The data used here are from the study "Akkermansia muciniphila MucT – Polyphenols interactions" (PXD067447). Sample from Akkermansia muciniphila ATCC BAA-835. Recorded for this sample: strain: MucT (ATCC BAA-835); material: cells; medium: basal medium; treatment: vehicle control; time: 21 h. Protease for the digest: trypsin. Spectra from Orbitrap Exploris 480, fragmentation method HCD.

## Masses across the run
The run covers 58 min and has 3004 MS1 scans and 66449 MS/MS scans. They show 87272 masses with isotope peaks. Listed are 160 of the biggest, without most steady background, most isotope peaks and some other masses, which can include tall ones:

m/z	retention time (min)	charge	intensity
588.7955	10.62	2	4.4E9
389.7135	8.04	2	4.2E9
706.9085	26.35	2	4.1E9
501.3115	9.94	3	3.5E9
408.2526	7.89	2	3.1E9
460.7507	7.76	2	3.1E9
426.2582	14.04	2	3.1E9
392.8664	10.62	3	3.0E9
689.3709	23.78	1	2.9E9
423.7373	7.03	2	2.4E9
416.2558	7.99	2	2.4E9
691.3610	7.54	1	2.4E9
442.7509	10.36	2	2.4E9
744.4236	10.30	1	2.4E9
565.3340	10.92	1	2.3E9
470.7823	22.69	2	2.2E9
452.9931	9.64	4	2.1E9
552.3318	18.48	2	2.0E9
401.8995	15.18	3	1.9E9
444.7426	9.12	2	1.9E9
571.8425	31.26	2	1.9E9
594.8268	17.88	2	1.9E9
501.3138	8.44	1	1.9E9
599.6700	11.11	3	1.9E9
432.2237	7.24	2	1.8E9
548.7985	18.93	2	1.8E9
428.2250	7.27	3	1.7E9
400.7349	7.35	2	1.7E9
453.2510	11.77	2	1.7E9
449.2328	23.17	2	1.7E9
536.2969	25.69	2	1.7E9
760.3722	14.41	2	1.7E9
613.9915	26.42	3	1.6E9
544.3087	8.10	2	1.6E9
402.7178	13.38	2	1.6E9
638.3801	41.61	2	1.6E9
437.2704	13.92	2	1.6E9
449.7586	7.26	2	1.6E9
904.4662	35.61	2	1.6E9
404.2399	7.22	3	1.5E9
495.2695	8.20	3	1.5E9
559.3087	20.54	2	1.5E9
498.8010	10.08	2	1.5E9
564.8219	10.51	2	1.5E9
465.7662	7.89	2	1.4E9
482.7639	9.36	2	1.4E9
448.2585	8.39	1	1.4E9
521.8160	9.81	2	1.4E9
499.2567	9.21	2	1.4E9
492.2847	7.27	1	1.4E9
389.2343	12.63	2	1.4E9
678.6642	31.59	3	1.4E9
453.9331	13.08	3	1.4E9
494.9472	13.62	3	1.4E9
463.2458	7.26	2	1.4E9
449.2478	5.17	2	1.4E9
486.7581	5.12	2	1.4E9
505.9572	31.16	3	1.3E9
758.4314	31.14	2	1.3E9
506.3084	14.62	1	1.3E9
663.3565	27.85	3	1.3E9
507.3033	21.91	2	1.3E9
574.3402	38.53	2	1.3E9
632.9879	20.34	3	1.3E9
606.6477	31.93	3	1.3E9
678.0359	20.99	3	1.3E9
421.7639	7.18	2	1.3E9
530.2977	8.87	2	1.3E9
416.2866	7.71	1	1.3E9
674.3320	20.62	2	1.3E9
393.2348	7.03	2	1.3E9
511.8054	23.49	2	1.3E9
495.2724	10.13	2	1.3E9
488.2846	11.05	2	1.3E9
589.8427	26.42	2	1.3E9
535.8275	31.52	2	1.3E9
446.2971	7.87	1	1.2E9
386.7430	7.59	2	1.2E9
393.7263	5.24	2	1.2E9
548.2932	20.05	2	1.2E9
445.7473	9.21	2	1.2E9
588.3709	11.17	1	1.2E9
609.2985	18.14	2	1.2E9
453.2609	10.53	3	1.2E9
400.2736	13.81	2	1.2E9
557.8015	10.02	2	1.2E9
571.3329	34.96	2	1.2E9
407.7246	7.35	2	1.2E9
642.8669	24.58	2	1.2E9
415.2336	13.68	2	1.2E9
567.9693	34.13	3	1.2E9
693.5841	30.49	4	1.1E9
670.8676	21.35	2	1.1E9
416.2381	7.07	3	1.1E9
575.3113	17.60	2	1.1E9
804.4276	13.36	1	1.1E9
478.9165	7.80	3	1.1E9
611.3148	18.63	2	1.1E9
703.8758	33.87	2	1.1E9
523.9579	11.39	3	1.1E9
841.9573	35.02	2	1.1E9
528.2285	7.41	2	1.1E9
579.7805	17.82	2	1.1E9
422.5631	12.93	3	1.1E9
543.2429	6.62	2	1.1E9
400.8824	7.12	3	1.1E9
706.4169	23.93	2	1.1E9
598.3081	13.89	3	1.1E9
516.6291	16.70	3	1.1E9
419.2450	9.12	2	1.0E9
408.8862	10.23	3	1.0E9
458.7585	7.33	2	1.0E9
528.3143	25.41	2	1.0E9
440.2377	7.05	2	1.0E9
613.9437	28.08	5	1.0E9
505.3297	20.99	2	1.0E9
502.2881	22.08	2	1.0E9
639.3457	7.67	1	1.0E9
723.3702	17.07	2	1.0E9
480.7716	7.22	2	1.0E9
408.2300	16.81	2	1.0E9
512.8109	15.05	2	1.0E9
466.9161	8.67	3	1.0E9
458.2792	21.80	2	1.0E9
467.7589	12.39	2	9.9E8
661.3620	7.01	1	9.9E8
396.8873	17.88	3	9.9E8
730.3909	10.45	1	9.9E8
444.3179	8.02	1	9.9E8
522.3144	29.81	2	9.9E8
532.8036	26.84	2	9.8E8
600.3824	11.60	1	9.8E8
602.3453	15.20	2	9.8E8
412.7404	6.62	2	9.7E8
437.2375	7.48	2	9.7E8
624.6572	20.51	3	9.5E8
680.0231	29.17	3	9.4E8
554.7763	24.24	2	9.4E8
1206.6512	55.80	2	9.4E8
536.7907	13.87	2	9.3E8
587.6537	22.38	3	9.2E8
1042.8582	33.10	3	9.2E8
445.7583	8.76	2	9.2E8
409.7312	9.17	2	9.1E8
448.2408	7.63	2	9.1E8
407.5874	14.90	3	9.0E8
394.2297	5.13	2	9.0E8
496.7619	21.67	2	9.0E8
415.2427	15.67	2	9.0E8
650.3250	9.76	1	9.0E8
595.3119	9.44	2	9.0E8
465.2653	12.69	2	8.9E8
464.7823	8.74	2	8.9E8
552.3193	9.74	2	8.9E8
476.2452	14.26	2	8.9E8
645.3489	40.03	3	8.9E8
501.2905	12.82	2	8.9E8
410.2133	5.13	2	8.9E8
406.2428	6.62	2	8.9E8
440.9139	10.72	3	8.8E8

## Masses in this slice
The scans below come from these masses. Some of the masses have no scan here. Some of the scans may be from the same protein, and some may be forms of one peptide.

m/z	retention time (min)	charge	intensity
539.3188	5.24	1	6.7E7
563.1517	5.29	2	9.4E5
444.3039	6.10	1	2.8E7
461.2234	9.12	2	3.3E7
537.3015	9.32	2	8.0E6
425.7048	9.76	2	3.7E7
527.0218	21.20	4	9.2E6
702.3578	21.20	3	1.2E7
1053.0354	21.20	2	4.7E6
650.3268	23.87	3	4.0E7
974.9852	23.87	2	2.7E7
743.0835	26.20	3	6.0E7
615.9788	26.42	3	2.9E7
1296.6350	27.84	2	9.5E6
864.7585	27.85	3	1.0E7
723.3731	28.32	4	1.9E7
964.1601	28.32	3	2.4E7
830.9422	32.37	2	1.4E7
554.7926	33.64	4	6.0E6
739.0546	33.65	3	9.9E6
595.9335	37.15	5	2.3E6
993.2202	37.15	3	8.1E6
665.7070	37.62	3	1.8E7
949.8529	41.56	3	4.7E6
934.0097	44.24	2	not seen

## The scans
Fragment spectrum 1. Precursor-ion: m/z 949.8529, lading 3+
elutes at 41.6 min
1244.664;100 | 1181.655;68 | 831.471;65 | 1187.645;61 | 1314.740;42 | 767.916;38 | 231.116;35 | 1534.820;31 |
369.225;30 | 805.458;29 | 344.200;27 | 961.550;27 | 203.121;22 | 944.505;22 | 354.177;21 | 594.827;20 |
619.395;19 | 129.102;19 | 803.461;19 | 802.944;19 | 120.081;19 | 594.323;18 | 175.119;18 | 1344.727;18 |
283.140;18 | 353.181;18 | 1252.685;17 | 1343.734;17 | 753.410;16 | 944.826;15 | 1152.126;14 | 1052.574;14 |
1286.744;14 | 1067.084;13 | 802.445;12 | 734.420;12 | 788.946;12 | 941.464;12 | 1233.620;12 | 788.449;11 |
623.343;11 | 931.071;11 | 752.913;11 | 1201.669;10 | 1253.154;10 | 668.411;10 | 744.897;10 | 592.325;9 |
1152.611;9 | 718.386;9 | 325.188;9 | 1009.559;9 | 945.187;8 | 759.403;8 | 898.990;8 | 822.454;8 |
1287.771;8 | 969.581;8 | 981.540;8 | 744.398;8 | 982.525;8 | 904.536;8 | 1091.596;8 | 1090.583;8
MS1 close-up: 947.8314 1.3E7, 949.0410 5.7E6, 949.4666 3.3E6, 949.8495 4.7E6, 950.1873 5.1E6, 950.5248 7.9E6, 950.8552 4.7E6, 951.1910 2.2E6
Proposed peptide: MVLMAGLHKAPLNQVGPEGVADFLAIR 0.99
Source protein: Class II aldolase/adducin family protein (Amuc_1829, B2UN36)
Explained peaks: 120.081 [immonium F], 175.119 [y1], 203.121 [a2], 231.116 [b2], 325.188 [internal-PLN], 344.200 [b3], 594.323 [y11²⁺], 594.827 [y11²⁺ iso1], 619.395 [y5], 623.343 [b12-NH3²⁺], 734.420 [y6], 744.398 [b14-NH3²⁺], 744.897 [b14-NH3²⁺ iso1], 752.913 [b14²⁺], 753.410 [b14²⁺ iso1], 802.445 [b15²⁺], 802.944 [b15²⁺ iso1], 805.458 [y7], 904.536 [y8], 961.550 [y9], 981.540 [b9], 1052.574 [b10], 1090.583 [y10], 1187.645 [y11], 1244.664 [y12], 1252.685 [y24²⁺], 1343.734 [y13], 1344.727 [y13 iso1]
Another precursor seems to contribute: LRDVFSIPSVSLPGQAPDTTVSVLPPR [z=3] - 369.225 [y3], 668.411 [y6], 718.386 [b6], 831.471 [b7], 1181.655 [y11], 1314.740 [b12], 1534.820 [y15]

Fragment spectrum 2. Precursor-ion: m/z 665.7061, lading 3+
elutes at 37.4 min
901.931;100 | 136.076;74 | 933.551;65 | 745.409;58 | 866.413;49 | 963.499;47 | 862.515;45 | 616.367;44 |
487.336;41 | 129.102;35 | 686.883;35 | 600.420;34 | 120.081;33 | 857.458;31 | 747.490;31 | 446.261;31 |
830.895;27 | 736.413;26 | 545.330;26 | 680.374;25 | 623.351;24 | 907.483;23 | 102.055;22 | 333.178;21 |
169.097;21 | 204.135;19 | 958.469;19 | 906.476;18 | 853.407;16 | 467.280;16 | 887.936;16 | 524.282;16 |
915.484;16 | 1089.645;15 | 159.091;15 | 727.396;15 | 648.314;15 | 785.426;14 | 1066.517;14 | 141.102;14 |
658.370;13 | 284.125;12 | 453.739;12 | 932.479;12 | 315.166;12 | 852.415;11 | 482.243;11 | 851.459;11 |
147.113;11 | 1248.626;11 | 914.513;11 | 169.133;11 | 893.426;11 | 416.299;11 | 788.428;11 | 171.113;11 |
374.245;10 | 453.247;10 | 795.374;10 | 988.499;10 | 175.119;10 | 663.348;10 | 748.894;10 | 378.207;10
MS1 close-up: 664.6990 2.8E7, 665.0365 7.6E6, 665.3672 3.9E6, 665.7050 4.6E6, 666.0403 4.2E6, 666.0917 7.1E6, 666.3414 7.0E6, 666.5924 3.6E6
Proposed peptide: APLNQVGPEGVADFLAIRK 0.99
Source protein: Class II aldolase/adducin family protein (Amuc_1829, B2UN36)
Explained peaks: 102.055 [immonium E], 120.081 [immonium F], 129.102 [y1-H2O], 141.102 [a2], 147.113 [y1], 169.097 [b2], 171.113 [internal-VA], 284.125 [internal-GPE], 374.245 [y6²⁺], 416.299 [y3], 453.247 [internal-PLNQ], 467.280 [y8²⁺], 487.336 [y4], 524.282 [b5], 545.330 [y10²⁺], 600.420 [y5], 623.351 [b6], 658.370 [y12²⁺], 663.348 [b7-NH3], 680.374 [b7], 686.883 [y13²⁺], 736.413 [y14²⁺], 747.490 [y6], 862.515 [y7], 906.476 [b9], 933.551 [y8], 963.499 [b10], 1089.645 [y10], 1248.626 [b13]
Another precursor seems to contribute: KKAEGEGMEMVGRGEAAAIEAVLEGK [z=4] - 204.135 [y2], 333.178 [y3], 446.261 [y4], 616.367 [y6], 745.409 [y7]

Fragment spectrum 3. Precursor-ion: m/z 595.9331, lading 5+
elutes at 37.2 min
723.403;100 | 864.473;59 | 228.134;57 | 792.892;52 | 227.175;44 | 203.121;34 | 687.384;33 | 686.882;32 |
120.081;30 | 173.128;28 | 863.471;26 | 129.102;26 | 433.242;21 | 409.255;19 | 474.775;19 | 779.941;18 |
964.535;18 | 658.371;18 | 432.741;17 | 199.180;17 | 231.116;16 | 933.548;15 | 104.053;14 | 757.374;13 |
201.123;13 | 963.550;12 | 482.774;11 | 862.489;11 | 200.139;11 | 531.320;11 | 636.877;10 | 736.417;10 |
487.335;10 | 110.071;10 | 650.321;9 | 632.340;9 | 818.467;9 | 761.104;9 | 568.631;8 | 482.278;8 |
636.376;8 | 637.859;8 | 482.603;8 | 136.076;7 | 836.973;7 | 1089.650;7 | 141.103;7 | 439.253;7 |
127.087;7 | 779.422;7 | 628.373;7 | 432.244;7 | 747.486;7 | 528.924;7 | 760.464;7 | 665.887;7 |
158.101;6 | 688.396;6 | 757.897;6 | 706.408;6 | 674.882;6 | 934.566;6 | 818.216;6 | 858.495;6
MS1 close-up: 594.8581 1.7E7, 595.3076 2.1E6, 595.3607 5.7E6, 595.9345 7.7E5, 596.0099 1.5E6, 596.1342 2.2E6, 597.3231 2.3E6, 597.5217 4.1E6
Relative to scan 1, the neutral mass is about 128.09 Da heavier. Recurring here: that scan's b2. Shifted by that mass, divided by the ion's charge: scan 1's y5 to 747.486 (y6 here), y7 to 933.548 (y8 here), y9 to 1089.650 (y10 here), y11²⁺ to 658.371 (y12²⁺ here).
Proposed peptide: MVLMAGLHKAPLNQVGPEGVADFLAIRK 0.90
Source protein: Class II aldolase/adducin family protein (Amuc_1829, B2UN36)
Explained peaks: 104.053 [immonium M], 110.071 [immonium H], 120.081 [immonium F], 129.102 [y1-H2O], 200.139 [y3-NH3²⁺], 203.121 [a2], 228.134 [internal-GVA], 231.116 [b2], 439.253 [y12³⁺], 487.335 [y4], 658.371 [y12²⁺], 686.882 [y13²⁺], 687.384 [y13²⁺ iso1], 736.417 [y14²⁺], 747.486 [y6], 933.548 [y8], 1089.650 [y10]

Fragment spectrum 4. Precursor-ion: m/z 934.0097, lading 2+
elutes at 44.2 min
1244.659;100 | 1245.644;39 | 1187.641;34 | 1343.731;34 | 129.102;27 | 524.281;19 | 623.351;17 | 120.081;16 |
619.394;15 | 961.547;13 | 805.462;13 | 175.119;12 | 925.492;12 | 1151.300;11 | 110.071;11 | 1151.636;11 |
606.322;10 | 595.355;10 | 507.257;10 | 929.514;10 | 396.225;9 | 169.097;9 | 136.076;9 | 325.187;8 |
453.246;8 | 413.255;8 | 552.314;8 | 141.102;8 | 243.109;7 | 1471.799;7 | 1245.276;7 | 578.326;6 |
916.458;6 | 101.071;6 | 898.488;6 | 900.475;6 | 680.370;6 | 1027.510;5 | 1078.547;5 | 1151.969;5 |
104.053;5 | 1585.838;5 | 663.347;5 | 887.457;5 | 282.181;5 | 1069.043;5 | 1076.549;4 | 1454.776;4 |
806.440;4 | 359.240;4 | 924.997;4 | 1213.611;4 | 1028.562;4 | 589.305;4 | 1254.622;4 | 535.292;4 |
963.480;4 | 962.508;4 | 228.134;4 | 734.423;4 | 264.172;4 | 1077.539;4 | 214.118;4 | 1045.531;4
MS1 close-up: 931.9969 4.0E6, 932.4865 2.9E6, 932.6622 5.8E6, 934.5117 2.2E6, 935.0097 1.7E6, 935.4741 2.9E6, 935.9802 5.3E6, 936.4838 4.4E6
Relative to scan 2, the neutral mass is about 128.09 Da lighter. The peaks in common include that scan's b2, b5, b6, b7 and b10. Moved by the same mass: that scan's y4 to 359.240 (y3 here), y6 to 619.394 (y5 here), y7 to 734.423 (y6 here), y8 to 805.462 (y7 here), y10 to 961.547 (y9 here).
Proposed peptide: APLNQVGPEGVADFLAIR 0.99
Source protein: Class II aldolase/adducin family protein (Amuc_1829, B2UN36)
Explained peaks: 101.071 [immonium Q], 120.081 [immonium F], 141.102 [a2], 169.097 [b2], 175.119 [y1], 228.134 [internal-LN], 243.109 [internal-NQ], 264.172 [b3-H2O], 282.181 [b3], 325.187 [internal-PLN], 359.240 [y3], 396.225 [b4], 453.246 [internal-PLNQ], 507.257 [b5-NH3], 524.281 [b5], 552.314 [internal-PLNQV], 595.355 [a6], 606.322 [b6-NH3], 619.394 [y5], 623.351 [b6], 663.347 [b7-NH3], 680.370 [b7], 734.423 [y6], 805.462 [y7], 898.488 [y17²⁺], 924.997 [parent-H2O²⁺], 925.492 [parent-NH3²⁺], 961.547 [y9], 963.480 [b10], 1045.531 [b11-NH3], 1187.641 [y11], 1244.659 [y12], 1343.731 [y13], 1454.776 [y14-NH3], 1471.799 [y14], 1585.838 [y15]

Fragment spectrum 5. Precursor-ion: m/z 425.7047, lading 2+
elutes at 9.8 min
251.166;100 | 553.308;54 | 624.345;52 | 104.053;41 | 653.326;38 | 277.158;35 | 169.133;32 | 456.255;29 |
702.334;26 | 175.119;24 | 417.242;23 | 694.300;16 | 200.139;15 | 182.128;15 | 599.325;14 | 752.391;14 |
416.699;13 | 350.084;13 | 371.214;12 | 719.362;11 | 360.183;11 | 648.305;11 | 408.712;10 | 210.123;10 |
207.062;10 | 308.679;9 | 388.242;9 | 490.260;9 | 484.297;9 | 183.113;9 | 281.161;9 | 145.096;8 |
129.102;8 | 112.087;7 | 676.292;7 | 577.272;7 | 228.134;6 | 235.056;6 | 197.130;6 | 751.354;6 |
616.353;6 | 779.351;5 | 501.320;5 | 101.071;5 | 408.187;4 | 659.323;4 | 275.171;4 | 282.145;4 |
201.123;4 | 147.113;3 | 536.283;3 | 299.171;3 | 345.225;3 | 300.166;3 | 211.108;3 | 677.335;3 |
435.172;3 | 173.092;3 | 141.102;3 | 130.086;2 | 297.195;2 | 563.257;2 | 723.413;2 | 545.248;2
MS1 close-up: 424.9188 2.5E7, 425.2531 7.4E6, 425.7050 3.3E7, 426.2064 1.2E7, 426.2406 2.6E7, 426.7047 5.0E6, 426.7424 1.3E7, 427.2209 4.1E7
Proposed peptide: MCDIGRR 0.99
Source protein: Class II aldolase/adducin family protein (Amuc_1829, B2UN36)
Explained peaks: 104.053 [immonium M], 112.087 [immonium R-NH3], 175.119 [y1], 207.062 [a2], 235.056 [b2], 251.166 [y4²⁺], 300.166 [y5-NH3²⁺], 308.679 [y5²⁺], 350.084 [b3], 360.183 [y6²⁺], 371.214 [y3-NH3], 388.242 [y3], 416.699 [parent-H2O²⁺], 484.297 [y4-NH3], 501.320 [y4], 599.325 [y5-NH3], 616.353 [y5], 676.292 [b6], 702.334 [y6-NH3], 719.362 [y6]
Another precursor seems to contribute: QVAPPSPR [z=2] - 228.134 [b2], 299.171 [b3], 456.255 [y4], 553.308 [y5], 624.345 [y6], 723.413 [y7]

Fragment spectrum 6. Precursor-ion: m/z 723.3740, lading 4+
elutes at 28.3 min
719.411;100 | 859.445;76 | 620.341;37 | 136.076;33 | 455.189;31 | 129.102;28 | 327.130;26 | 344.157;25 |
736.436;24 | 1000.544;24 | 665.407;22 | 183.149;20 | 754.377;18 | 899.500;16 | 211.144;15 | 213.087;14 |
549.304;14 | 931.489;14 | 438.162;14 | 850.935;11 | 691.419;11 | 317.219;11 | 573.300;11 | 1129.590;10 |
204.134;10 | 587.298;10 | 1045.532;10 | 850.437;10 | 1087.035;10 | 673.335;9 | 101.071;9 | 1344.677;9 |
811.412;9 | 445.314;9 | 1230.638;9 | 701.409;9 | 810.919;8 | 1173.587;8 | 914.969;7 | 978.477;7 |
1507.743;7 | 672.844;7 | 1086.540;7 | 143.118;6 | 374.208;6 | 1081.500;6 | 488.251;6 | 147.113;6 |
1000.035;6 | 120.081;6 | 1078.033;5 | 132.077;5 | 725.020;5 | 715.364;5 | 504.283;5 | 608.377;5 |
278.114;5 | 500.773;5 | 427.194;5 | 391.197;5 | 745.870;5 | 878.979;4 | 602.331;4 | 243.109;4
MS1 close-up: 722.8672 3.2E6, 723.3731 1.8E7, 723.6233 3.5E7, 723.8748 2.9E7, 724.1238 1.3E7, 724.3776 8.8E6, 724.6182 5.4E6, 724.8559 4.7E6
Proposed peptide: KSIGYAVPDNQPLYNTETYAGYKLGK 0.99
Source protein: Class II aldolase/adducin family protein (Amuc_1829, B2UN36)
Explained peaks: 101.071 [immonium Q], 129.102 [y1-H2O], 136.076 [immonium Y], 147.113 [y1], 183.149 [internal-PL-CO], 204.134 [y2], 211.144 [internal-PL], 213.087 [internal-PD], 243.109 [internal-NQ], 278.114 [internal-YN], 317.219 [y3], 327.130 [internal-PDN], 374.208 [internal-PLY], 391.197 [internal-LYN], 445.314 [y4], 455.189 [internal-PDNQ], 488.251 [internal-PLYN], 500.773 [y9²⁺], 549.304 [b5], 573.300 [y15³⁺], 587.298 [b11²⁺], 602.331 [b6-H2O], 608.377 [y5], 620.341 [b6], 672.844 [y12²⁺], 691.419 [a7], 719.411 [b7], 736.436 [y7], 745.870 [y13-NH3²⁺], 754.377 [y13²⁺], 810.919 [y14²⁺], 850.437 [y15-H2O²⁺], 850.935 [y15-NH3²⁺], 859.445 [y15²⁺], 899.500 [y8], 914.969 [y16-NH3²⁺], 931.489 [b9], 1000.544 [y9], 1045.532 [b10], 1086.540 [y19²⁺], 1087.035 [y19²⁺ iso1], 1129.590 [y10], 1173.587 [b11], 1230.638 [y11], 1344.677 [y12], 1507.743 [y13]

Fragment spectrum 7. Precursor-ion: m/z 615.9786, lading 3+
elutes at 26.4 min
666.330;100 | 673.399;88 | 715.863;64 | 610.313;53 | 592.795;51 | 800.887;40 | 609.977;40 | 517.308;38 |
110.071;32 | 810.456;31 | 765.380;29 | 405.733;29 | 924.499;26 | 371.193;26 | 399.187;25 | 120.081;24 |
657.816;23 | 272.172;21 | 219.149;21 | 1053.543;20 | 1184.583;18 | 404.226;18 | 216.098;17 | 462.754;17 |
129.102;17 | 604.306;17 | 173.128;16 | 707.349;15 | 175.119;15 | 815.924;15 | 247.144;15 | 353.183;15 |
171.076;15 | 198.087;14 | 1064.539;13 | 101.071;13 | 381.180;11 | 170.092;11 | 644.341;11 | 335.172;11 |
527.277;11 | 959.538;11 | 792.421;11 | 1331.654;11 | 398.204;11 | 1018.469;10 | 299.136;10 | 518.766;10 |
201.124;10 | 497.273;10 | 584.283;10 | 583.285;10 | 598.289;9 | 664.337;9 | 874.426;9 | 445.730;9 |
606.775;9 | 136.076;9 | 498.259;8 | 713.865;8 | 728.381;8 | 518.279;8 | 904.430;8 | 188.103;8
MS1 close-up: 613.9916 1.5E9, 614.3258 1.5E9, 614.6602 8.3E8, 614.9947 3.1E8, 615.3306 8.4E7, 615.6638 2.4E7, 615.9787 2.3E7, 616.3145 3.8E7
Proposed peptide: QSTVVFMENHGVITGAR 0.99
Source protein: Class II aldolase/adducin family protein (Amuc_1829, B2UN36)
Explained peaks: 101.071 [a1], 110.071 [immonium H], 120.081 [immonium F], 173.128 [internal-TV-CO], 175.119 [y1], 188.103 [a2], 198.087 [b2-H2O], 201.124 [internal-TV], 216.098 [b2], 219.149 [internal-VF-CO], 247.144 [internal-VF], 299.136 [b3-H2O], 398.204 [b4-H2O], 399.187 [b4-NH3], 404.226 [y4], 405.733 [y8²⁺], 462.754 [y9²⁺], 497.273 [b5-H2O], 498.259 [b5-NH3], 517.308 [y5], 518.766 [y10-NH3²⁺], 527.277 [y10²⁺], 584.283 [y11-NH3²⁺], 592.795 [y11²⁺], 606.775 [b11-H2O²⁺], 609.977 [parent-H2O³⁺], 610.313 [parent-H2O³⁺ iso1], 644.341 [b6-H2O], 657.816 [y12-NH3²⁺], 666.330 [y12²⁺], 673.399 [y7], 707.349 [y13-NH3²⁺], 715.863 [y13²⁺], 800.887 [b15²⁺], 810.456 [y8], 815.924 [y15²⁺], 904.430 [b8-H2O], 924.499 [y9], 1018.469 [b9-H2O], 1053.543 [y10], 1184.583 [y11], 1331.654 [y12]

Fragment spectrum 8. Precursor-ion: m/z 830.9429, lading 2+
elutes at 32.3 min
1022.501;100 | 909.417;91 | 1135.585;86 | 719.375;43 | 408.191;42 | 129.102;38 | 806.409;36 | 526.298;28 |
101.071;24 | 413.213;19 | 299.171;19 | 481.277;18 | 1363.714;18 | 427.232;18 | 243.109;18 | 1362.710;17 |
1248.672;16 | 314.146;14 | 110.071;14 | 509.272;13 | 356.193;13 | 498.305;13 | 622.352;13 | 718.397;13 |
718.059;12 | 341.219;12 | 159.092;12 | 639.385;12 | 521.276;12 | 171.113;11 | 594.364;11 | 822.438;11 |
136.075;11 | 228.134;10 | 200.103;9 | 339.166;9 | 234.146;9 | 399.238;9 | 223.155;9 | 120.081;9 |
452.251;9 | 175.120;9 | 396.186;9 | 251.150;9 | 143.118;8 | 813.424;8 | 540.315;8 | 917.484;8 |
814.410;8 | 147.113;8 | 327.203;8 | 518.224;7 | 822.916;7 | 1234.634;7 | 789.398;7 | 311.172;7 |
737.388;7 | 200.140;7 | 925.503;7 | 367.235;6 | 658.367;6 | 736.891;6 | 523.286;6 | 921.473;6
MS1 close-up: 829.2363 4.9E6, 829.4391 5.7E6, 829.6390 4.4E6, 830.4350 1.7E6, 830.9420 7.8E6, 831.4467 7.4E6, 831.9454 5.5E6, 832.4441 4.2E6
Proposed peptide: VAQNLLLCSPTLC[Propionamide]SK 0.90
Source protein: Class II aldolase/adducin family protein (Amuc_1829, B2UN36)
Explained peaks: 101.071 [immonium Q], 129.102 [y1-H2O], 143.118 [a2], 147.113 [y1], 171.113 [b2], 200.103 [internal-AQ], 200.140 [internal-NL-CO], 228.134 [internal-NL], 234.146 [y2], 243.109 [internal-QN], 299.171 [b3], 314.146 [internal-AQN], 341.219 [internal-NLL], 356.193 [internal-QNL], 396.186 [b4-NH3], 408.191 [y3], 413.213 [b4], 427.232 [internal-AQNL], 498.305 [a5], 509.272 [b5-NH3], 521.276 [y4], 526.298 [b5], 622.352 [b6-NH3], 639.385 [b6], 719.375 [y6], 806.409 [y7], 909.417 [y8], 1022.501 [y9], 1135.585 [y10], 1248.672 [y11], 1362.710 [y12], 1363.714 [y12 iso1]

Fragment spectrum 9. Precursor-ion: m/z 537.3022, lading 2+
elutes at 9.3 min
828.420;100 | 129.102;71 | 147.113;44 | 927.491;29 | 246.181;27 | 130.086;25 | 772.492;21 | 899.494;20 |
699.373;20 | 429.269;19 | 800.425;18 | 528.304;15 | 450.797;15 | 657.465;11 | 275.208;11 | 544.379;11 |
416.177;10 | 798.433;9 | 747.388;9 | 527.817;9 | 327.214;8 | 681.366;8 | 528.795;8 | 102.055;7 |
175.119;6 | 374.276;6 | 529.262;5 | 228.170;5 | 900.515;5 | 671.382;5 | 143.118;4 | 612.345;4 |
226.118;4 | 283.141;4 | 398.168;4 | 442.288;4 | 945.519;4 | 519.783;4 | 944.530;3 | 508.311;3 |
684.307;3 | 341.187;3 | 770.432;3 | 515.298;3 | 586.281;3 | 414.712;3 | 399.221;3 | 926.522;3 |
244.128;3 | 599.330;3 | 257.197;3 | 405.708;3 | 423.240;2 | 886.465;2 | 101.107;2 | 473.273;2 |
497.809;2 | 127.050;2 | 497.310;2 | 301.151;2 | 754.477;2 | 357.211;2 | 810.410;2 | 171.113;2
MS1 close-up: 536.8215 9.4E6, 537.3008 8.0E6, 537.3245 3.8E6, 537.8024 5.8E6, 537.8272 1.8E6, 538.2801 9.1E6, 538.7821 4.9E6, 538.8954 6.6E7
Proposed peptide: GIRPSTSEVK 0.99
Source protein: Class II aldolase/adducin family protein (Amuc_1829, B2UN36)
Explained peaks: 101.107 [immonium K], 102.055 [immonium E], 129.102 [y1-H2O], 130.086 [y1-NH3], 143.118 [a2], 147.113 [y1], 171.113 [b2], 228.170 [y2-H2O], 246.181 [y2], 327.214 [b3], 341.187 [b7-H2O²⁺], 357.211 [y3-H2O], 405.708 [b8-H2O²⁺], 414.712 [b8²⁺], 612.345 [b6], 671.382 [a7], 681.366 [b7-H2O], 699.373 [b7], 747.388 [y7], 800.425 [a8], 810.410 [b8-H2O], 828.420 [b8], 886.465 [y8-NH3], 899.494 [a9], 927.491 [b9]

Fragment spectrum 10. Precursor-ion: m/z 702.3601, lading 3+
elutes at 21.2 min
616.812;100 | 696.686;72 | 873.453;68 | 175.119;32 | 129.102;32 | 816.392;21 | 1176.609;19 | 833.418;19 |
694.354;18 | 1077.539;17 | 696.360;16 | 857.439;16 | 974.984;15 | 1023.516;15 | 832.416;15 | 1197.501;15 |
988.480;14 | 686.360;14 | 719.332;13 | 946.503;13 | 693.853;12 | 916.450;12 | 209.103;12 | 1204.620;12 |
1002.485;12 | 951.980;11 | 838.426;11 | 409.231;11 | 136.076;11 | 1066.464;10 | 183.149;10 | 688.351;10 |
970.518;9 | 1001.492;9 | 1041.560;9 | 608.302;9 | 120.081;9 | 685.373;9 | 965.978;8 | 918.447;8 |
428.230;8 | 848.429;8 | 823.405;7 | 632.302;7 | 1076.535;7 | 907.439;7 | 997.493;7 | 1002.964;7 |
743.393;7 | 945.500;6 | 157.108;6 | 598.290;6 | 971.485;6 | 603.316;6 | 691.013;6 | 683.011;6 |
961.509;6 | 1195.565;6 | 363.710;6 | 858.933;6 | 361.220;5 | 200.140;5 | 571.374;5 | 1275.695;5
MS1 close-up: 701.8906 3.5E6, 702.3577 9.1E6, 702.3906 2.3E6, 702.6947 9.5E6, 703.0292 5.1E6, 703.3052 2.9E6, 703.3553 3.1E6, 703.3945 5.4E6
Proposed peptide: RLWNREYVDGNGGNISVR 0.99
Source protein: Class II aldolase/adducin family protein (Amuc_1829, B2UN36)
Explained peaks: 136.076 [immonium Y], 157.108 [y1-H2O], 175.119 [y1], 361.220 [y3], 363.710 [b5²⁺], 428.230 [b6²⁺], 608.302 [b9-NH3²⁺], 616.812 [b9²⁺], 696.360 [parent-H2O³⁺], 696.686 [parent-NH3³⁺], 816.392 [b14²⁺], 838.426 [b6-NH3], 873.453 [y9], 907.439 [b16-H2O²⁺], 916.450 [b16²⁺], 918.447 [y16²⁺], 965.978 [b17²⁺], 974.984 [y17²⁺], 988.480 [y10], 1001.492 [b7-NH3]
Another precursor seems to contribute: KVVMIISPDSTGR [z=2] - 632.302 [y6], 719.332 [y7], 832.416 [y8], 945.500 [y9], 1076.535 [y10]

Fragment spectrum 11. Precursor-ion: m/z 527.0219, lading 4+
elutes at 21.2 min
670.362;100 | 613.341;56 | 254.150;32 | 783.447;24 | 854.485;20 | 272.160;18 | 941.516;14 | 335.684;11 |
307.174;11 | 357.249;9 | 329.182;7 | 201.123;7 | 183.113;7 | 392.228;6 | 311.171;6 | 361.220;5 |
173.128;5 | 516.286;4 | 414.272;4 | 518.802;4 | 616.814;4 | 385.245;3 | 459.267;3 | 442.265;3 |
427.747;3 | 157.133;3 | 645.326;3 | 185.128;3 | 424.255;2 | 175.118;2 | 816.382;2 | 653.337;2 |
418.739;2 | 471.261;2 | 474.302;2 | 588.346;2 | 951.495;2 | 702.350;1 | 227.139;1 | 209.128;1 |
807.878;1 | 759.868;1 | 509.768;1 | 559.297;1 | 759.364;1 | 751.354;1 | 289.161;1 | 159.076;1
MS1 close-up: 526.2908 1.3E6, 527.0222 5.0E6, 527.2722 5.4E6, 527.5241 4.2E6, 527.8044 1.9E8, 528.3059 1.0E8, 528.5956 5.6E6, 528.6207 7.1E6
Same neutral mass as scan 10, in a different charge state and at about the same time. Shared peaks include scan 10's b9²⁺, b14²⁺, y1 and y3.
Proposed peptide: RLWNREYVDGNGGNISVR 0.90
Source protein: Class II aldolase/adducin family protein (Amuc_1829, B2UN36)
Explained peaks: 175.118 [y1], 361.220 [y3], 474.302 [y4], 509.768 [b7²⁺], 559.297 [b8²⁺], 588.346 [y5], 616.814 [b9²⁺], 645.326 [b10²⁺], 702.350 [b11²⁺], 759.364 [b13²⁺], 759.868 [y14-NH3²⁺], 807.878 [b14-NH3²⁺], 816.382 [b14²⁺]
Another precursor seems to contribute: LSALGPGGLNR [z=2] - 201.123 [b2], 272.160 [b3], 289.161 [y2], 385.245 [b4], 442.265 [b5], 459.267 [y4], 516.286 [y5], 613.341 [y6], 670.362 [y7], 783.447 [y8], 854.485 [y9], 941.516 [y10]

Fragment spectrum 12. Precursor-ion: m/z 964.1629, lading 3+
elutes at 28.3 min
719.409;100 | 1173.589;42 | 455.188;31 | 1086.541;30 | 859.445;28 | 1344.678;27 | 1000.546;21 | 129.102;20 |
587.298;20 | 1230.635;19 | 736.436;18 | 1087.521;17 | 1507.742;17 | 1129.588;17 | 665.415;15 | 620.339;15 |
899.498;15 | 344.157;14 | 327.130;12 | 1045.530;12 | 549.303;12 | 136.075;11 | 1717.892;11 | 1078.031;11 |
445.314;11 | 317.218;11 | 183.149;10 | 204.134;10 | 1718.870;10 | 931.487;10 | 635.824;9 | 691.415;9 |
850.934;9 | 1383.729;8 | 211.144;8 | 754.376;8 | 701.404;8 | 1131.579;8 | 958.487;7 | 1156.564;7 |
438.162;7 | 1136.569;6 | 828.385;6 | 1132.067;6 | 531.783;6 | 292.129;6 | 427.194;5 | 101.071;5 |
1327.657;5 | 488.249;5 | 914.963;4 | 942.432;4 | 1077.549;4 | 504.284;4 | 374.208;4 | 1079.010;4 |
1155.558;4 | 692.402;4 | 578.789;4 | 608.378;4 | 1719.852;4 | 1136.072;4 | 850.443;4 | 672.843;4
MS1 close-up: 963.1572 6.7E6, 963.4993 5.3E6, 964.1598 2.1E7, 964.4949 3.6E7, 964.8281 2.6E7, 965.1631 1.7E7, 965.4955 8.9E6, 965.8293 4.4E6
The same neutral mass as scan 6, at another charge and at about the same time. Shared peaks include scan 6's y10, y11, y12, y12²⁺, y13, y13²⁺, y15²⁺ and y19²⁺.
Proposed peptide: KSIGYAVPDNQPLYNTETYAGYKLGK 0.99
Source protein: Class II aldolase/adducin family protein (Amuc_1829, B2UN36)
Explained peaks: 101.071 [immonium Q], 129.102 [y1-H2O], 136.075 [immonium Y], 183.149 [internal-PL-CO], 204.134 [y2], 211.144 [internal-PL], 292.129 [internal-GYA], 317.218 [y3], 327.130 [internal-PDN], 374.208 [internal-PLY], 445.314 [y4], 455.188 [internal-PDNQ], 488.249 [internal-PLYN], 549.303 [b5], 578.789 [b11-NH3²⁺], 587.298 [b11²⁺], 608.378 [y5], 620.339 [b6], 635.824 [b12²⁺], 672.843 [y12²⁺], 691.415 [a7], 701.404 [b7-H2O], 719.409 [b7], 736.436 [y7], 754.376 [y13²⁺], 850.443 [y15-H2O²⁺], 850.934 [y15-NH3²⁺], 859.445 [y15²⁺], 899.498 [y8], 914.963 [y16-NH3²⁺], 931.487 [b9], 958.487 [parent-NH3³⁺], 1000.546 [y9], 1045.530 [b10], 1078.031 [b19²⁺], 1086.541 [y19²⁺], 1129.588 [y10], 1136.072 [y20²⁺], 1136.569 [y20²⁺ iso1], 1156.564 [b11-NH3], 1173.589 [b11], 1230.635 [y11], 1327.657 [y12-NH3], 1344.678 [y12], 1383.729 [b13], 1507.742 [y13], 1717.892 [y15]

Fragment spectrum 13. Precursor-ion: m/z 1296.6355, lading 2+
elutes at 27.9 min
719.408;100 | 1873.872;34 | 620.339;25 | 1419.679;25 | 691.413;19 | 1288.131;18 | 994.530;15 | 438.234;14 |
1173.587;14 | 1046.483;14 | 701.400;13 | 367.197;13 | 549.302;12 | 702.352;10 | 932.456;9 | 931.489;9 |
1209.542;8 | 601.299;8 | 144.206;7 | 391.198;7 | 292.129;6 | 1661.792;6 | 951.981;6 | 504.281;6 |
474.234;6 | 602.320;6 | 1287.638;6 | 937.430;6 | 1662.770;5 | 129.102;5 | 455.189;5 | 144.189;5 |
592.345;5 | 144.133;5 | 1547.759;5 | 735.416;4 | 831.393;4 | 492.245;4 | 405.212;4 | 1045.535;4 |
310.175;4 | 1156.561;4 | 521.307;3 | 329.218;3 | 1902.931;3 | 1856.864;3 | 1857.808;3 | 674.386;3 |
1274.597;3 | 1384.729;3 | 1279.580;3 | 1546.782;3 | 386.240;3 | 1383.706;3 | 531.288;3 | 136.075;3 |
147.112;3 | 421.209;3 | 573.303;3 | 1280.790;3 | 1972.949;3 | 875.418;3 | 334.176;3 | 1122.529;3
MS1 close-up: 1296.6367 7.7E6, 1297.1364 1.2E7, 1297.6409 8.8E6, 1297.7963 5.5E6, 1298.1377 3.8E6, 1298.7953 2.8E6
Compared with scan 12, the neutral mass is about 298.21 Da lighter. The peaks in common include scan 12's b5, b6, b7, b9, b10 and b11. Moved by the same mass: scan 12's y5 to 310.175 (y2 here), y7 to 438.234 (y4 here), y8 to 601.299 (y5 here), y9 to 702.352 (y6 here), y10 to 831.393 (y7 here).
Proposed peptide: KSIGYAVPDNQPLYNTETYAGYK 0.99
Source protein: Class II aldolase/adducin family protein (Amuc_1829, B2UN36)
Explained peaks: 129.102 [y1-H2O], 136.075 [immonium Y], 147.112 [y1], 292.129 [internal-GYA], 310.175 [y2], 329.218 [b3], 334.176 [internal-IGY], 367.197 [y3], 386.240 [b4], 391.198 [internal-LYN], 405.212 [internal-IGYA], 421.209 [y4-NH3], 438.234 [y4], 455.189 [internal-PDNQ], 492.245 [internal-LYNT], 521.307 [a5], 531.288 [b5-H2O], 549.302 [b5], 592.345 [a6], 601.299 [y5], 620.339 [b6], 691.413 [a7], 701.400 [b7-H2O], 702.352 [y6], 719.408 [b7], 831.393 [y7], 931.489 [b9], 937.430 [y16²⁺], 1045.535 [b10], 1046.483 [y9], 1156.561 [b11-NH3], 1173.587 [b11], 1209.542 [y10], 1287.638 [parent-H2O²⁺], 1288.131 [parent-NH3²⁺], 1419.679 [y12], 1546.782 [b14], 1661.792 [y14], 1873.872 [y16], 1972.949 [y17]

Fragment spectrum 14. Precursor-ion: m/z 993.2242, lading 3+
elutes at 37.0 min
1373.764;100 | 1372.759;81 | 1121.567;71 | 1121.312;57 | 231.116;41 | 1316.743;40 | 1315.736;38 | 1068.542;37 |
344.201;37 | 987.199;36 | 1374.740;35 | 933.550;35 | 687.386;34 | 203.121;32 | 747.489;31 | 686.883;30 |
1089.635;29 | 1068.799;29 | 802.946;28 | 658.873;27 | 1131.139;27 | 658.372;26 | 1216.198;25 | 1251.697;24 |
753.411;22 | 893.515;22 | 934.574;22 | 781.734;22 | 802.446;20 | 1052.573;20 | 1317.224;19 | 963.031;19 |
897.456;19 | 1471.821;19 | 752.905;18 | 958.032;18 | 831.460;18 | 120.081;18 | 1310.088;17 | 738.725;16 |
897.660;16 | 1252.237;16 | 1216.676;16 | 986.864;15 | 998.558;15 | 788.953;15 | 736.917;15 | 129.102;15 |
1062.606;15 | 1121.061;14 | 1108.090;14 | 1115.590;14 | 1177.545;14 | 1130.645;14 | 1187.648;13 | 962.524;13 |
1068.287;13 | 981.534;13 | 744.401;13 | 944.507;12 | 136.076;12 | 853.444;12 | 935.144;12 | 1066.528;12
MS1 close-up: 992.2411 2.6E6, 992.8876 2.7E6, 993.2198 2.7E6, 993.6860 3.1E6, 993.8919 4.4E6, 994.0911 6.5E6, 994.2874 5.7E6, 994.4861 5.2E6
Proposed peptide: MVLMAGLHKAPLN[Deamidated]QVGPEGVADFLAIRK at M+1 0.60 or MVLMAGLHKAPLNQ[Deamidated]VGPEGVADFLAIRK at M+1 0.25
Source protein: Class II aldolase/adducin family protein (Amuc_1829, B2UN36)
Explained peaks, taking the likeliest candidate: 120.081 [immonium F], 129.102 [y1-H2O], 203.121 [a2], 231.116 [b2], 344.201 [b3], 658.372 [y12²⁺], 658.873 [y12²⁺ iso1], 686.883 [y13²⁺], 687.386 [y13²⁺ iso1], 744.401 [b14-H2O²⁺], 747.489 [y6], 753.411 [b14²⁺], 802.946 [b15²⁺], 831.460 [b16²⁺], 853.444 [b8], 933.550 [y8], 944.507 [b18²⁺], 963.031 [y18²⁺], 981.534 [b9], 986.864 [parent-H2O³⁺], 987.199 [parent-NH3³⁺], 998.558 [y19²⁺], 1052.573 [b10], 1062.606 [y20²⁺], 1089.635 [y10], 1115.590 [b22²⁺], 1131.139 [y21²⁺], 1187.648 [y22²⁺], 1216.198 [y23²⁺], 1251.697 [y24²⁺], 1315.736 [y12], 1316.743 [y12 iso1], 1317.224 [y25²⁺], 1372.759 [y13], 1373.764 [y26²⁺], 1471.821 [y14]

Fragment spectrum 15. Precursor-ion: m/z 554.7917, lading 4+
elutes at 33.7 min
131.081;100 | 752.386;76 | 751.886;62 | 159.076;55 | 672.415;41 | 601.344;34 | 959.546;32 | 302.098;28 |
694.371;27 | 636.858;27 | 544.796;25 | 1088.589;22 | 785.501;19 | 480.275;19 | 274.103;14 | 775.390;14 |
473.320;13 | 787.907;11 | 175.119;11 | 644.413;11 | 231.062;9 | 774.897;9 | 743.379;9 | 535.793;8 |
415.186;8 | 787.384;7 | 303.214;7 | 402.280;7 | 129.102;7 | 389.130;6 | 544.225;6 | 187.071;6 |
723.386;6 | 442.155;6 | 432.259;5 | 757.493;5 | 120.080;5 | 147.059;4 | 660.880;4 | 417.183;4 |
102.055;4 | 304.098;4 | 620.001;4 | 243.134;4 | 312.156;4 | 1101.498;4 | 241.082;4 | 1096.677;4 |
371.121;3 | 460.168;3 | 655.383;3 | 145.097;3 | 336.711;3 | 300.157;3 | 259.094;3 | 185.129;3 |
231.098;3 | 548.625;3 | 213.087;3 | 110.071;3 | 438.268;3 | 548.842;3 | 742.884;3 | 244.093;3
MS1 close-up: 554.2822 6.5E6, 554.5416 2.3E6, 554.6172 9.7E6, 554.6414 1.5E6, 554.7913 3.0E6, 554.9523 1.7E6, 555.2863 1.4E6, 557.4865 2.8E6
Proposed peptide: EEVNEFFHSPEILVIKER at M+1 0.90
Source protein: Class II aldolase/adducin family protein (Amuc_1829, B2UN36)
Explained peaks: 102.055 [a1], 110.071 [immonium H], 120.080 [immonium F], 175.119 [y1], 231.098 [a2], 241.082 [b2-H2O], 259.094 [b2], 432.259 [y3], 548.842 [y9²⁺], 620.001 [y15³⁺], 644.413 [y5], 660.880 [y11²⁺], 757.493 [y6], 1096.677 [y9]

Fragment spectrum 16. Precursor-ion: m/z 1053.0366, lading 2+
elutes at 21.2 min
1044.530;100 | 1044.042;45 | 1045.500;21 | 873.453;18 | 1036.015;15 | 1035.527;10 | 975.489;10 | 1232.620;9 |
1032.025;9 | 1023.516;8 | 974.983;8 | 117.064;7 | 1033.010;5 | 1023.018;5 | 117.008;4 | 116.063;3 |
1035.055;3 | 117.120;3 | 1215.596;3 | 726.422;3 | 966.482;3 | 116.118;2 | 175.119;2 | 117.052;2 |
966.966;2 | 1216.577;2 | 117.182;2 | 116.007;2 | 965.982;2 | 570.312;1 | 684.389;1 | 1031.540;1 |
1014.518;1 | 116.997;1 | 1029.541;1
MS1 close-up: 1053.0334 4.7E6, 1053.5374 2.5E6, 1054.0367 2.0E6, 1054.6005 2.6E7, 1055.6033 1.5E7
Same neutral mass as scan 10, in a different charge state and at about the same time. Recurring here: scan 10's b17²⁺, y1, y9 and y17²⁺.
Proposed peptide: RLWNREYVDGNGGNISVR 0.90
Source protein: Class II aldolase/adducin family protein (Amuc_1829, B2UN36)
Explained peaks: 175.119 [y1], 570.312 [b4], 726.422 [b5], 873.453 [y9], 965.982 [b17²⁺], 966.482 [y17-NH3²⁺], 974.983 [y17²⁺], 975.489 [y17²⁺ iso1], 1044.042 [parent-H2O²⁺], 1044.530 [parent-NH3²⁺], 1215.596 [b9-NH3], 1232.620 [b9]

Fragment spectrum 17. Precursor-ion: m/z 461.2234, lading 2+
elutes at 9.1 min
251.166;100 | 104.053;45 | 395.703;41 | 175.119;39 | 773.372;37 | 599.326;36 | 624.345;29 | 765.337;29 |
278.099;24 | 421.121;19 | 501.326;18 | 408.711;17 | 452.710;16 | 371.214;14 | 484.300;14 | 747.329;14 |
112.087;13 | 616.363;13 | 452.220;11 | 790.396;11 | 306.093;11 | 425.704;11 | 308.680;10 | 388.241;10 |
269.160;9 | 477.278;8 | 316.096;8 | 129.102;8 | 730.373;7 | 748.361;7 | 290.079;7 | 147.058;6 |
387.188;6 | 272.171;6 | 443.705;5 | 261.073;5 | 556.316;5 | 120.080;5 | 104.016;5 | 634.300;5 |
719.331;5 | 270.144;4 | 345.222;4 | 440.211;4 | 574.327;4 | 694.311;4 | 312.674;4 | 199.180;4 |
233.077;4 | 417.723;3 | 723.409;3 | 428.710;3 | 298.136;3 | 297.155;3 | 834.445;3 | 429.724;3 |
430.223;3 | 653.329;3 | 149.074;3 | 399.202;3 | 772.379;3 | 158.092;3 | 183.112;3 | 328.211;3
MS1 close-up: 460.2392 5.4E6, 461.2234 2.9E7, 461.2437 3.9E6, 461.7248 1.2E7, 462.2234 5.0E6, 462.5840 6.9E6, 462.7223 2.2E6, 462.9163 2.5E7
Relative to scan 5, the neutral mass is about 71.04 Da heavier. Recurring here: that scan's y1, y3, y4, y4²⁺ and y5²⁺. Shifted by that mass, divided by the ion's charge: that scan's b2 to 306.093, b3 to 421.121, b6 to 747.329, y6 to 790.396, y6²⁺ to 395.703.
Proposed peptide: MC[Propionamide]DIGRR 0.90
Source protein: Class II aldolase/adducin family protein (Amuc_1829, B2UN36)
Explained peaks: 104.053 [immonium M], 112.087 [immonium R-NH3], 158.092 [y1-NH3], 175.119 [y1], 251.166 [y4²⁺], 278.099 [a2], 290.079 [internal-C[Propionamide]D], 306.093 [b2], 308.680 [y5²⁺], 371.214 [y3-NH3], 387.188 [y6-NH3²⁺], 388.241 [y3], 395.703 [y6²⁺], 421.121 [b3], 452.220 [parent-H2O²⁺], 452.710 [parent-NH3²⁺], 484.300 [y4-NH3], 501.326 [y4], 599.326 [y5-NH3], 719.331 [a6], 747.329 [b6], 772.379 [y6-H2O], 773.372 [y6-NH3], 790.396 [y6]

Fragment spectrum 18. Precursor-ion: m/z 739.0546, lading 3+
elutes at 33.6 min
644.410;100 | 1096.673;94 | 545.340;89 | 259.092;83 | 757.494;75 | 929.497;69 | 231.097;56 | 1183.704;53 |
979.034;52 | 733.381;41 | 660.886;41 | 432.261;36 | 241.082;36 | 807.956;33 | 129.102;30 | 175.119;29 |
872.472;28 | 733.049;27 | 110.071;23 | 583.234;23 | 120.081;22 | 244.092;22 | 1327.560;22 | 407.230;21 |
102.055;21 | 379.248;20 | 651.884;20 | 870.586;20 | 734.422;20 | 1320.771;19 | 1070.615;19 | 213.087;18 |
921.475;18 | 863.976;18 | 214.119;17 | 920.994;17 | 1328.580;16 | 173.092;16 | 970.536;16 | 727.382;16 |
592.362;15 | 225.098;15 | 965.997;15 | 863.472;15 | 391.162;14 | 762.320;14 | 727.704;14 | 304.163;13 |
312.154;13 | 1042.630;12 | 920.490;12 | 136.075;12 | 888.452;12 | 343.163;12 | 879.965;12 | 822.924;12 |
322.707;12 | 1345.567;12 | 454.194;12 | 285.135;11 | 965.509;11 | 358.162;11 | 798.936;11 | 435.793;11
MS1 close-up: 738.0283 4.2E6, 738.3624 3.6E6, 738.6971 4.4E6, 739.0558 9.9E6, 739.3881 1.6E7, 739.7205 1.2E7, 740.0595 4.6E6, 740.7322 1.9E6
Proposed peptide: EEVNEFFHSPEILVIKER 0.99
Source protein: Class II aldolase/adducin family protein (Amuc_1829, B2UN36)
Explained peaks: 102.055 [a1], 110.071 [immonium H], 120.081 [immonium F], 175.119 [y1], 214.119 [internal-VN], 225.098 [internal-HS], 231.097 [a2], 241.082 [b2-H2O], 244.092 [internal-NE], 259.092 [b2], 285.135 [internal-FH], 304.163 [y2], 322.707 [y5²⁺], 343.163 [internal-EVN], 358.162 [b3], 379.248 [y6²⁺], 391.162 [internal-NEF], 432.261 [y3], 435.793 [y7²⁺], 454.194 [b4-H2O], 545.340 [y4], 583.234 [b5-H2O], 592.362 [y10²⁺], 644.410 [y5], 651.884 [y11-H2O²⁺], 660.886 [y11²⁺], 733.049 [parent-H2O³⁺], 733.381 [parent-NH3³⁺], 734.422 [y12²⁺], 757.494 [y6], 807.956 [y13²⁺], 863.472 [y14-H2O²⁺], 863.976 [y14-H2O²⁺ iso1], 870.586 [y7], 872.472 [y14²⁺], 920.490 [y15-H2O²⁺], 920.994 [y15-NH3²⁺], 929.497 [y15²⁺], 979.034 [y16²⁺], 1096.673 [y9], 1183.704 [y10], 1320.771 [y11], 1327.560 [b11-H2O], 1345.567 [b11]

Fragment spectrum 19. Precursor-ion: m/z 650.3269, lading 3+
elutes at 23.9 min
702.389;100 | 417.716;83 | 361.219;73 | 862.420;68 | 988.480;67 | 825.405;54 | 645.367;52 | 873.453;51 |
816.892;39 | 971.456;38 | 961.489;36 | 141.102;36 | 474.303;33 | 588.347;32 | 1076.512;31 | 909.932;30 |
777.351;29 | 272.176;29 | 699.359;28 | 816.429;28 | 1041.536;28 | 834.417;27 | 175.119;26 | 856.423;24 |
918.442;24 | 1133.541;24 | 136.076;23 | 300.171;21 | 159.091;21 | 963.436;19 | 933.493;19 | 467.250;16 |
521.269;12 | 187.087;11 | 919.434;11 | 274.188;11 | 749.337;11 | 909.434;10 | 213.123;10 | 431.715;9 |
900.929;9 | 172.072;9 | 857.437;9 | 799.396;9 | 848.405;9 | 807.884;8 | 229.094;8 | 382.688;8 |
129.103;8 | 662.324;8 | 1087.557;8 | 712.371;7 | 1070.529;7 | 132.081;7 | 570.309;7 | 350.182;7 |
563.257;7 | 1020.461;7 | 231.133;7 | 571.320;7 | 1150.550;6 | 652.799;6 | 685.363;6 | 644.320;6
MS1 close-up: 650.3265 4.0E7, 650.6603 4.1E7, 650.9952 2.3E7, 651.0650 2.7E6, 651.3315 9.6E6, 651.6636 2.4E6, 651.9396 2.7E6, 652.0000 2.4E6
Relative to scan 10, the neutral mass is about 156.10 Da lighter. Recurring here: scan 10's y1, y3, y9, y10 and y16²⁺. Shifted by that mass, divided by the ion's charge: scan 10's b6²⁺ to 350.182 (b5²⁺ here).
Proposed peptide: LWNREYVDGNGGNISVR 0.99
Source protein: Class II aldolase/adducin family protein (Amuc_1829, B2UN36)
Explained peaks: 136.076 [immonium Y], 159.091 [immonium W], 172.072 [internal-GN], 175.119 [y1], 229.094 [internal-GNG], 272.176 [a2], 274.188 [y2], 300.171 [b2], 350.182 [b5²⁺], 361.219 [y3], 431.715 [b6²⁺], 474.303 [y4], 563.257 [internal-NREY], 570.309 [b4], 571.320 [y5-NH3], 588.347 [y5], 644.320 [parent-H2O³⁺], 645.367 [y6], 652.799 [b11²⁺], 685.363 [y7-NH3], 699.359 [b5], 702.389 [y7], 816.429 [y8], 816.892 [y15-NH3²⁺], 825.405 [y15²⁺], 856.423 [y9-NH3], 862.420 [b6], 873.453 [y9], 909.434 [y16-H2O²⁺], 909.932 [y16-NH3²⁺], 918.442 [y16²⁺], 933.493 [a7], 961.489 [b7], 971.456 [y10-NH3], 988.480 [y10], 1070.529 [y11-NH3], 1076.512 [b8], 1087.557 [y11], 1133.541 [b9]

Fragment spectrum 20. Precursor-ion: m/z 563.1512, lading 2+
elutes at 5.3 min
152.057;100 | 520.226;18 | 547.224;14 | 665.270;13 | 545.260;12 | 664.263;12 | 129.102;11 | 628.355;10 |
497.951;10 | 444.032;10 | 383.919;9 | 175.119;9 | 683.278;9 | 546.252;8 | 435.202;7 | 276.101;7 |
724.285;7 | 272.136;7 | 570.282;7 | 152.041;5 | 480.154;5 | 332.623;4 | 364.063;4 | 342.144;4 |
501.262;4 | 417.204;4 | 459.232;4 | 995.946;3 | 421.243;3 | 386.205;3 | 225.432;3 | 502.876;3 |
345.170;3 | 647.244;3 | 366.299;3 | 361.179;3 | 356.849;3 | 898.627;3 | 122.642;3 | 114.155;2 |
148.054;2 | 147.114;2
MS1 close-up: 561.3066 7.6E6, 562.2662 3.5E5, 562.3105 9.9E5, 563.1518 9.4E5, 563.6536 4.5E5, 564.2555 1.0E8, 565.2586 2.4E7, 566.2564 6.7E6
Proposed peptide: unknown

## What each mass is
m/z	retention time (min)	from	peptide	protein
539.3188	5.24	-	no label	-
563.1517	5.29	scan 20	no label	-
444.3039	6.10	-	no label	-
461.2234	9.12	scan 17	MC[Propionamide]DIGRR	Class II aldolase/adducin family protein (B2UN36)
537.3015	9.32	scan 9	GIRPSTSEVK	Class II aldolase/adducin family protein (B2UN36)
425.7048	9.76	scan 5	MCDIGRR	Class II aldolase/adducin family protein (B2UN36)
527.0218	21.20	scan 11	RLWNREYVDGNGGNISVR	Class II aldolase/adducin family protein (B2UN36)
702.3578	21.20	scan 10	RLWNREYVDGNGGNISVR	Class II aldolase/adducin family protein (B2UN36)
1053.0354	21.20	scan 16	RLWNREYVDGNGGNISVR	Class II aldolase/adducin family protein (B2UN36)
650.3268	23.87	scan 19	LWNREYVDGNGGNISVR	Class II aldolase/adducin family protein (B2UN36)
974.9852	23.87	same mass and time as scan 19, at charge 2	LWNREYVDGNGGNISVR	Class II aldolase/adducin family protein (B2UN36)
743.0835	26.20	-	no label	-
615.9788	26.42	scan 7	QSTVVFMENHGVITGAR	Class II aldolase/adducin family protein (B2UN36)
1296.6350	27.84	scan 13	KSIGYAVPDNQPLYNTETYAGYK	Class II aldolase/adducin family protein (B2UN36)
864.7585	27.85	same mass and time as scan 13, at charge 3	KSIGYAVPDNQPLYNTETYAGYK	Class II aldolase/adducin family protein (B2UN36)
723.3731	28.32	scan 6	KSIGYAVPDNQPLYNTETYAGYKLGK	Class II aldolase/adducin family protein (B2UN36)
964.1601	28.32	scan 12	KSIGYAVPDNQPLYNTETYAGYKLGK	Class II aldolase/adducin family protein (B2UN36)
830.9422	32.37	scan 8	VAQNLLLCSPTLC[Propionamide]SK	Class II aldolase/adducin family protein (B2UN36)
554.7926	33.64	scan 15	EEVNEFFHSPEILVIKER at M+1	Class II aldolase/adducin family protein (B2UN36)
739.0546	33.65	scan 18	EEVNEFFHSPEILVIKER	Class II aldolase/adducin family protein (B2UN36)
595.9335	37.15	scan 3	MVLMAGLHKAPLNQVGPEGVADFLAIRK	Class II aldolase/adducin family protein (B2UN36)
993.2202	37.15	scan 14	MVLMAGLHKAPLN[Deamidated]QVGPEGVADFLAIRK at M+1 (uncertain)	Class II aldolase/adducin family protein (B2UN36)
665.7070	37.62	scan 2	APLNQVGPEGVADFLAIRK	Class II aldolase/adducin family protein (B2UN36)
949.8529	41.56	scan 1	MVLMAGLHKAPLNQVGPEGVADFLAIR	Class II aldolase/adducin family protein (B2UN36)
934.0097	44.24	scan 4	APLNQVGPEGVADFLAIR	Class II aldolase/adducin family protein (B2UN36)

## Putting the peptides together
- Scans 1, 2, 3, 4, 5, 6, 7, 8, 9, 10, 11, 12, 13, 14, 15, 16, 17, 18 and 19: 13 peptides of Class II aldolase/adducin family protein (Amuc_1829, B2UN36). These scans cover residues 27-83, 103-112, 182-198 and 216-268 of its 271 residues.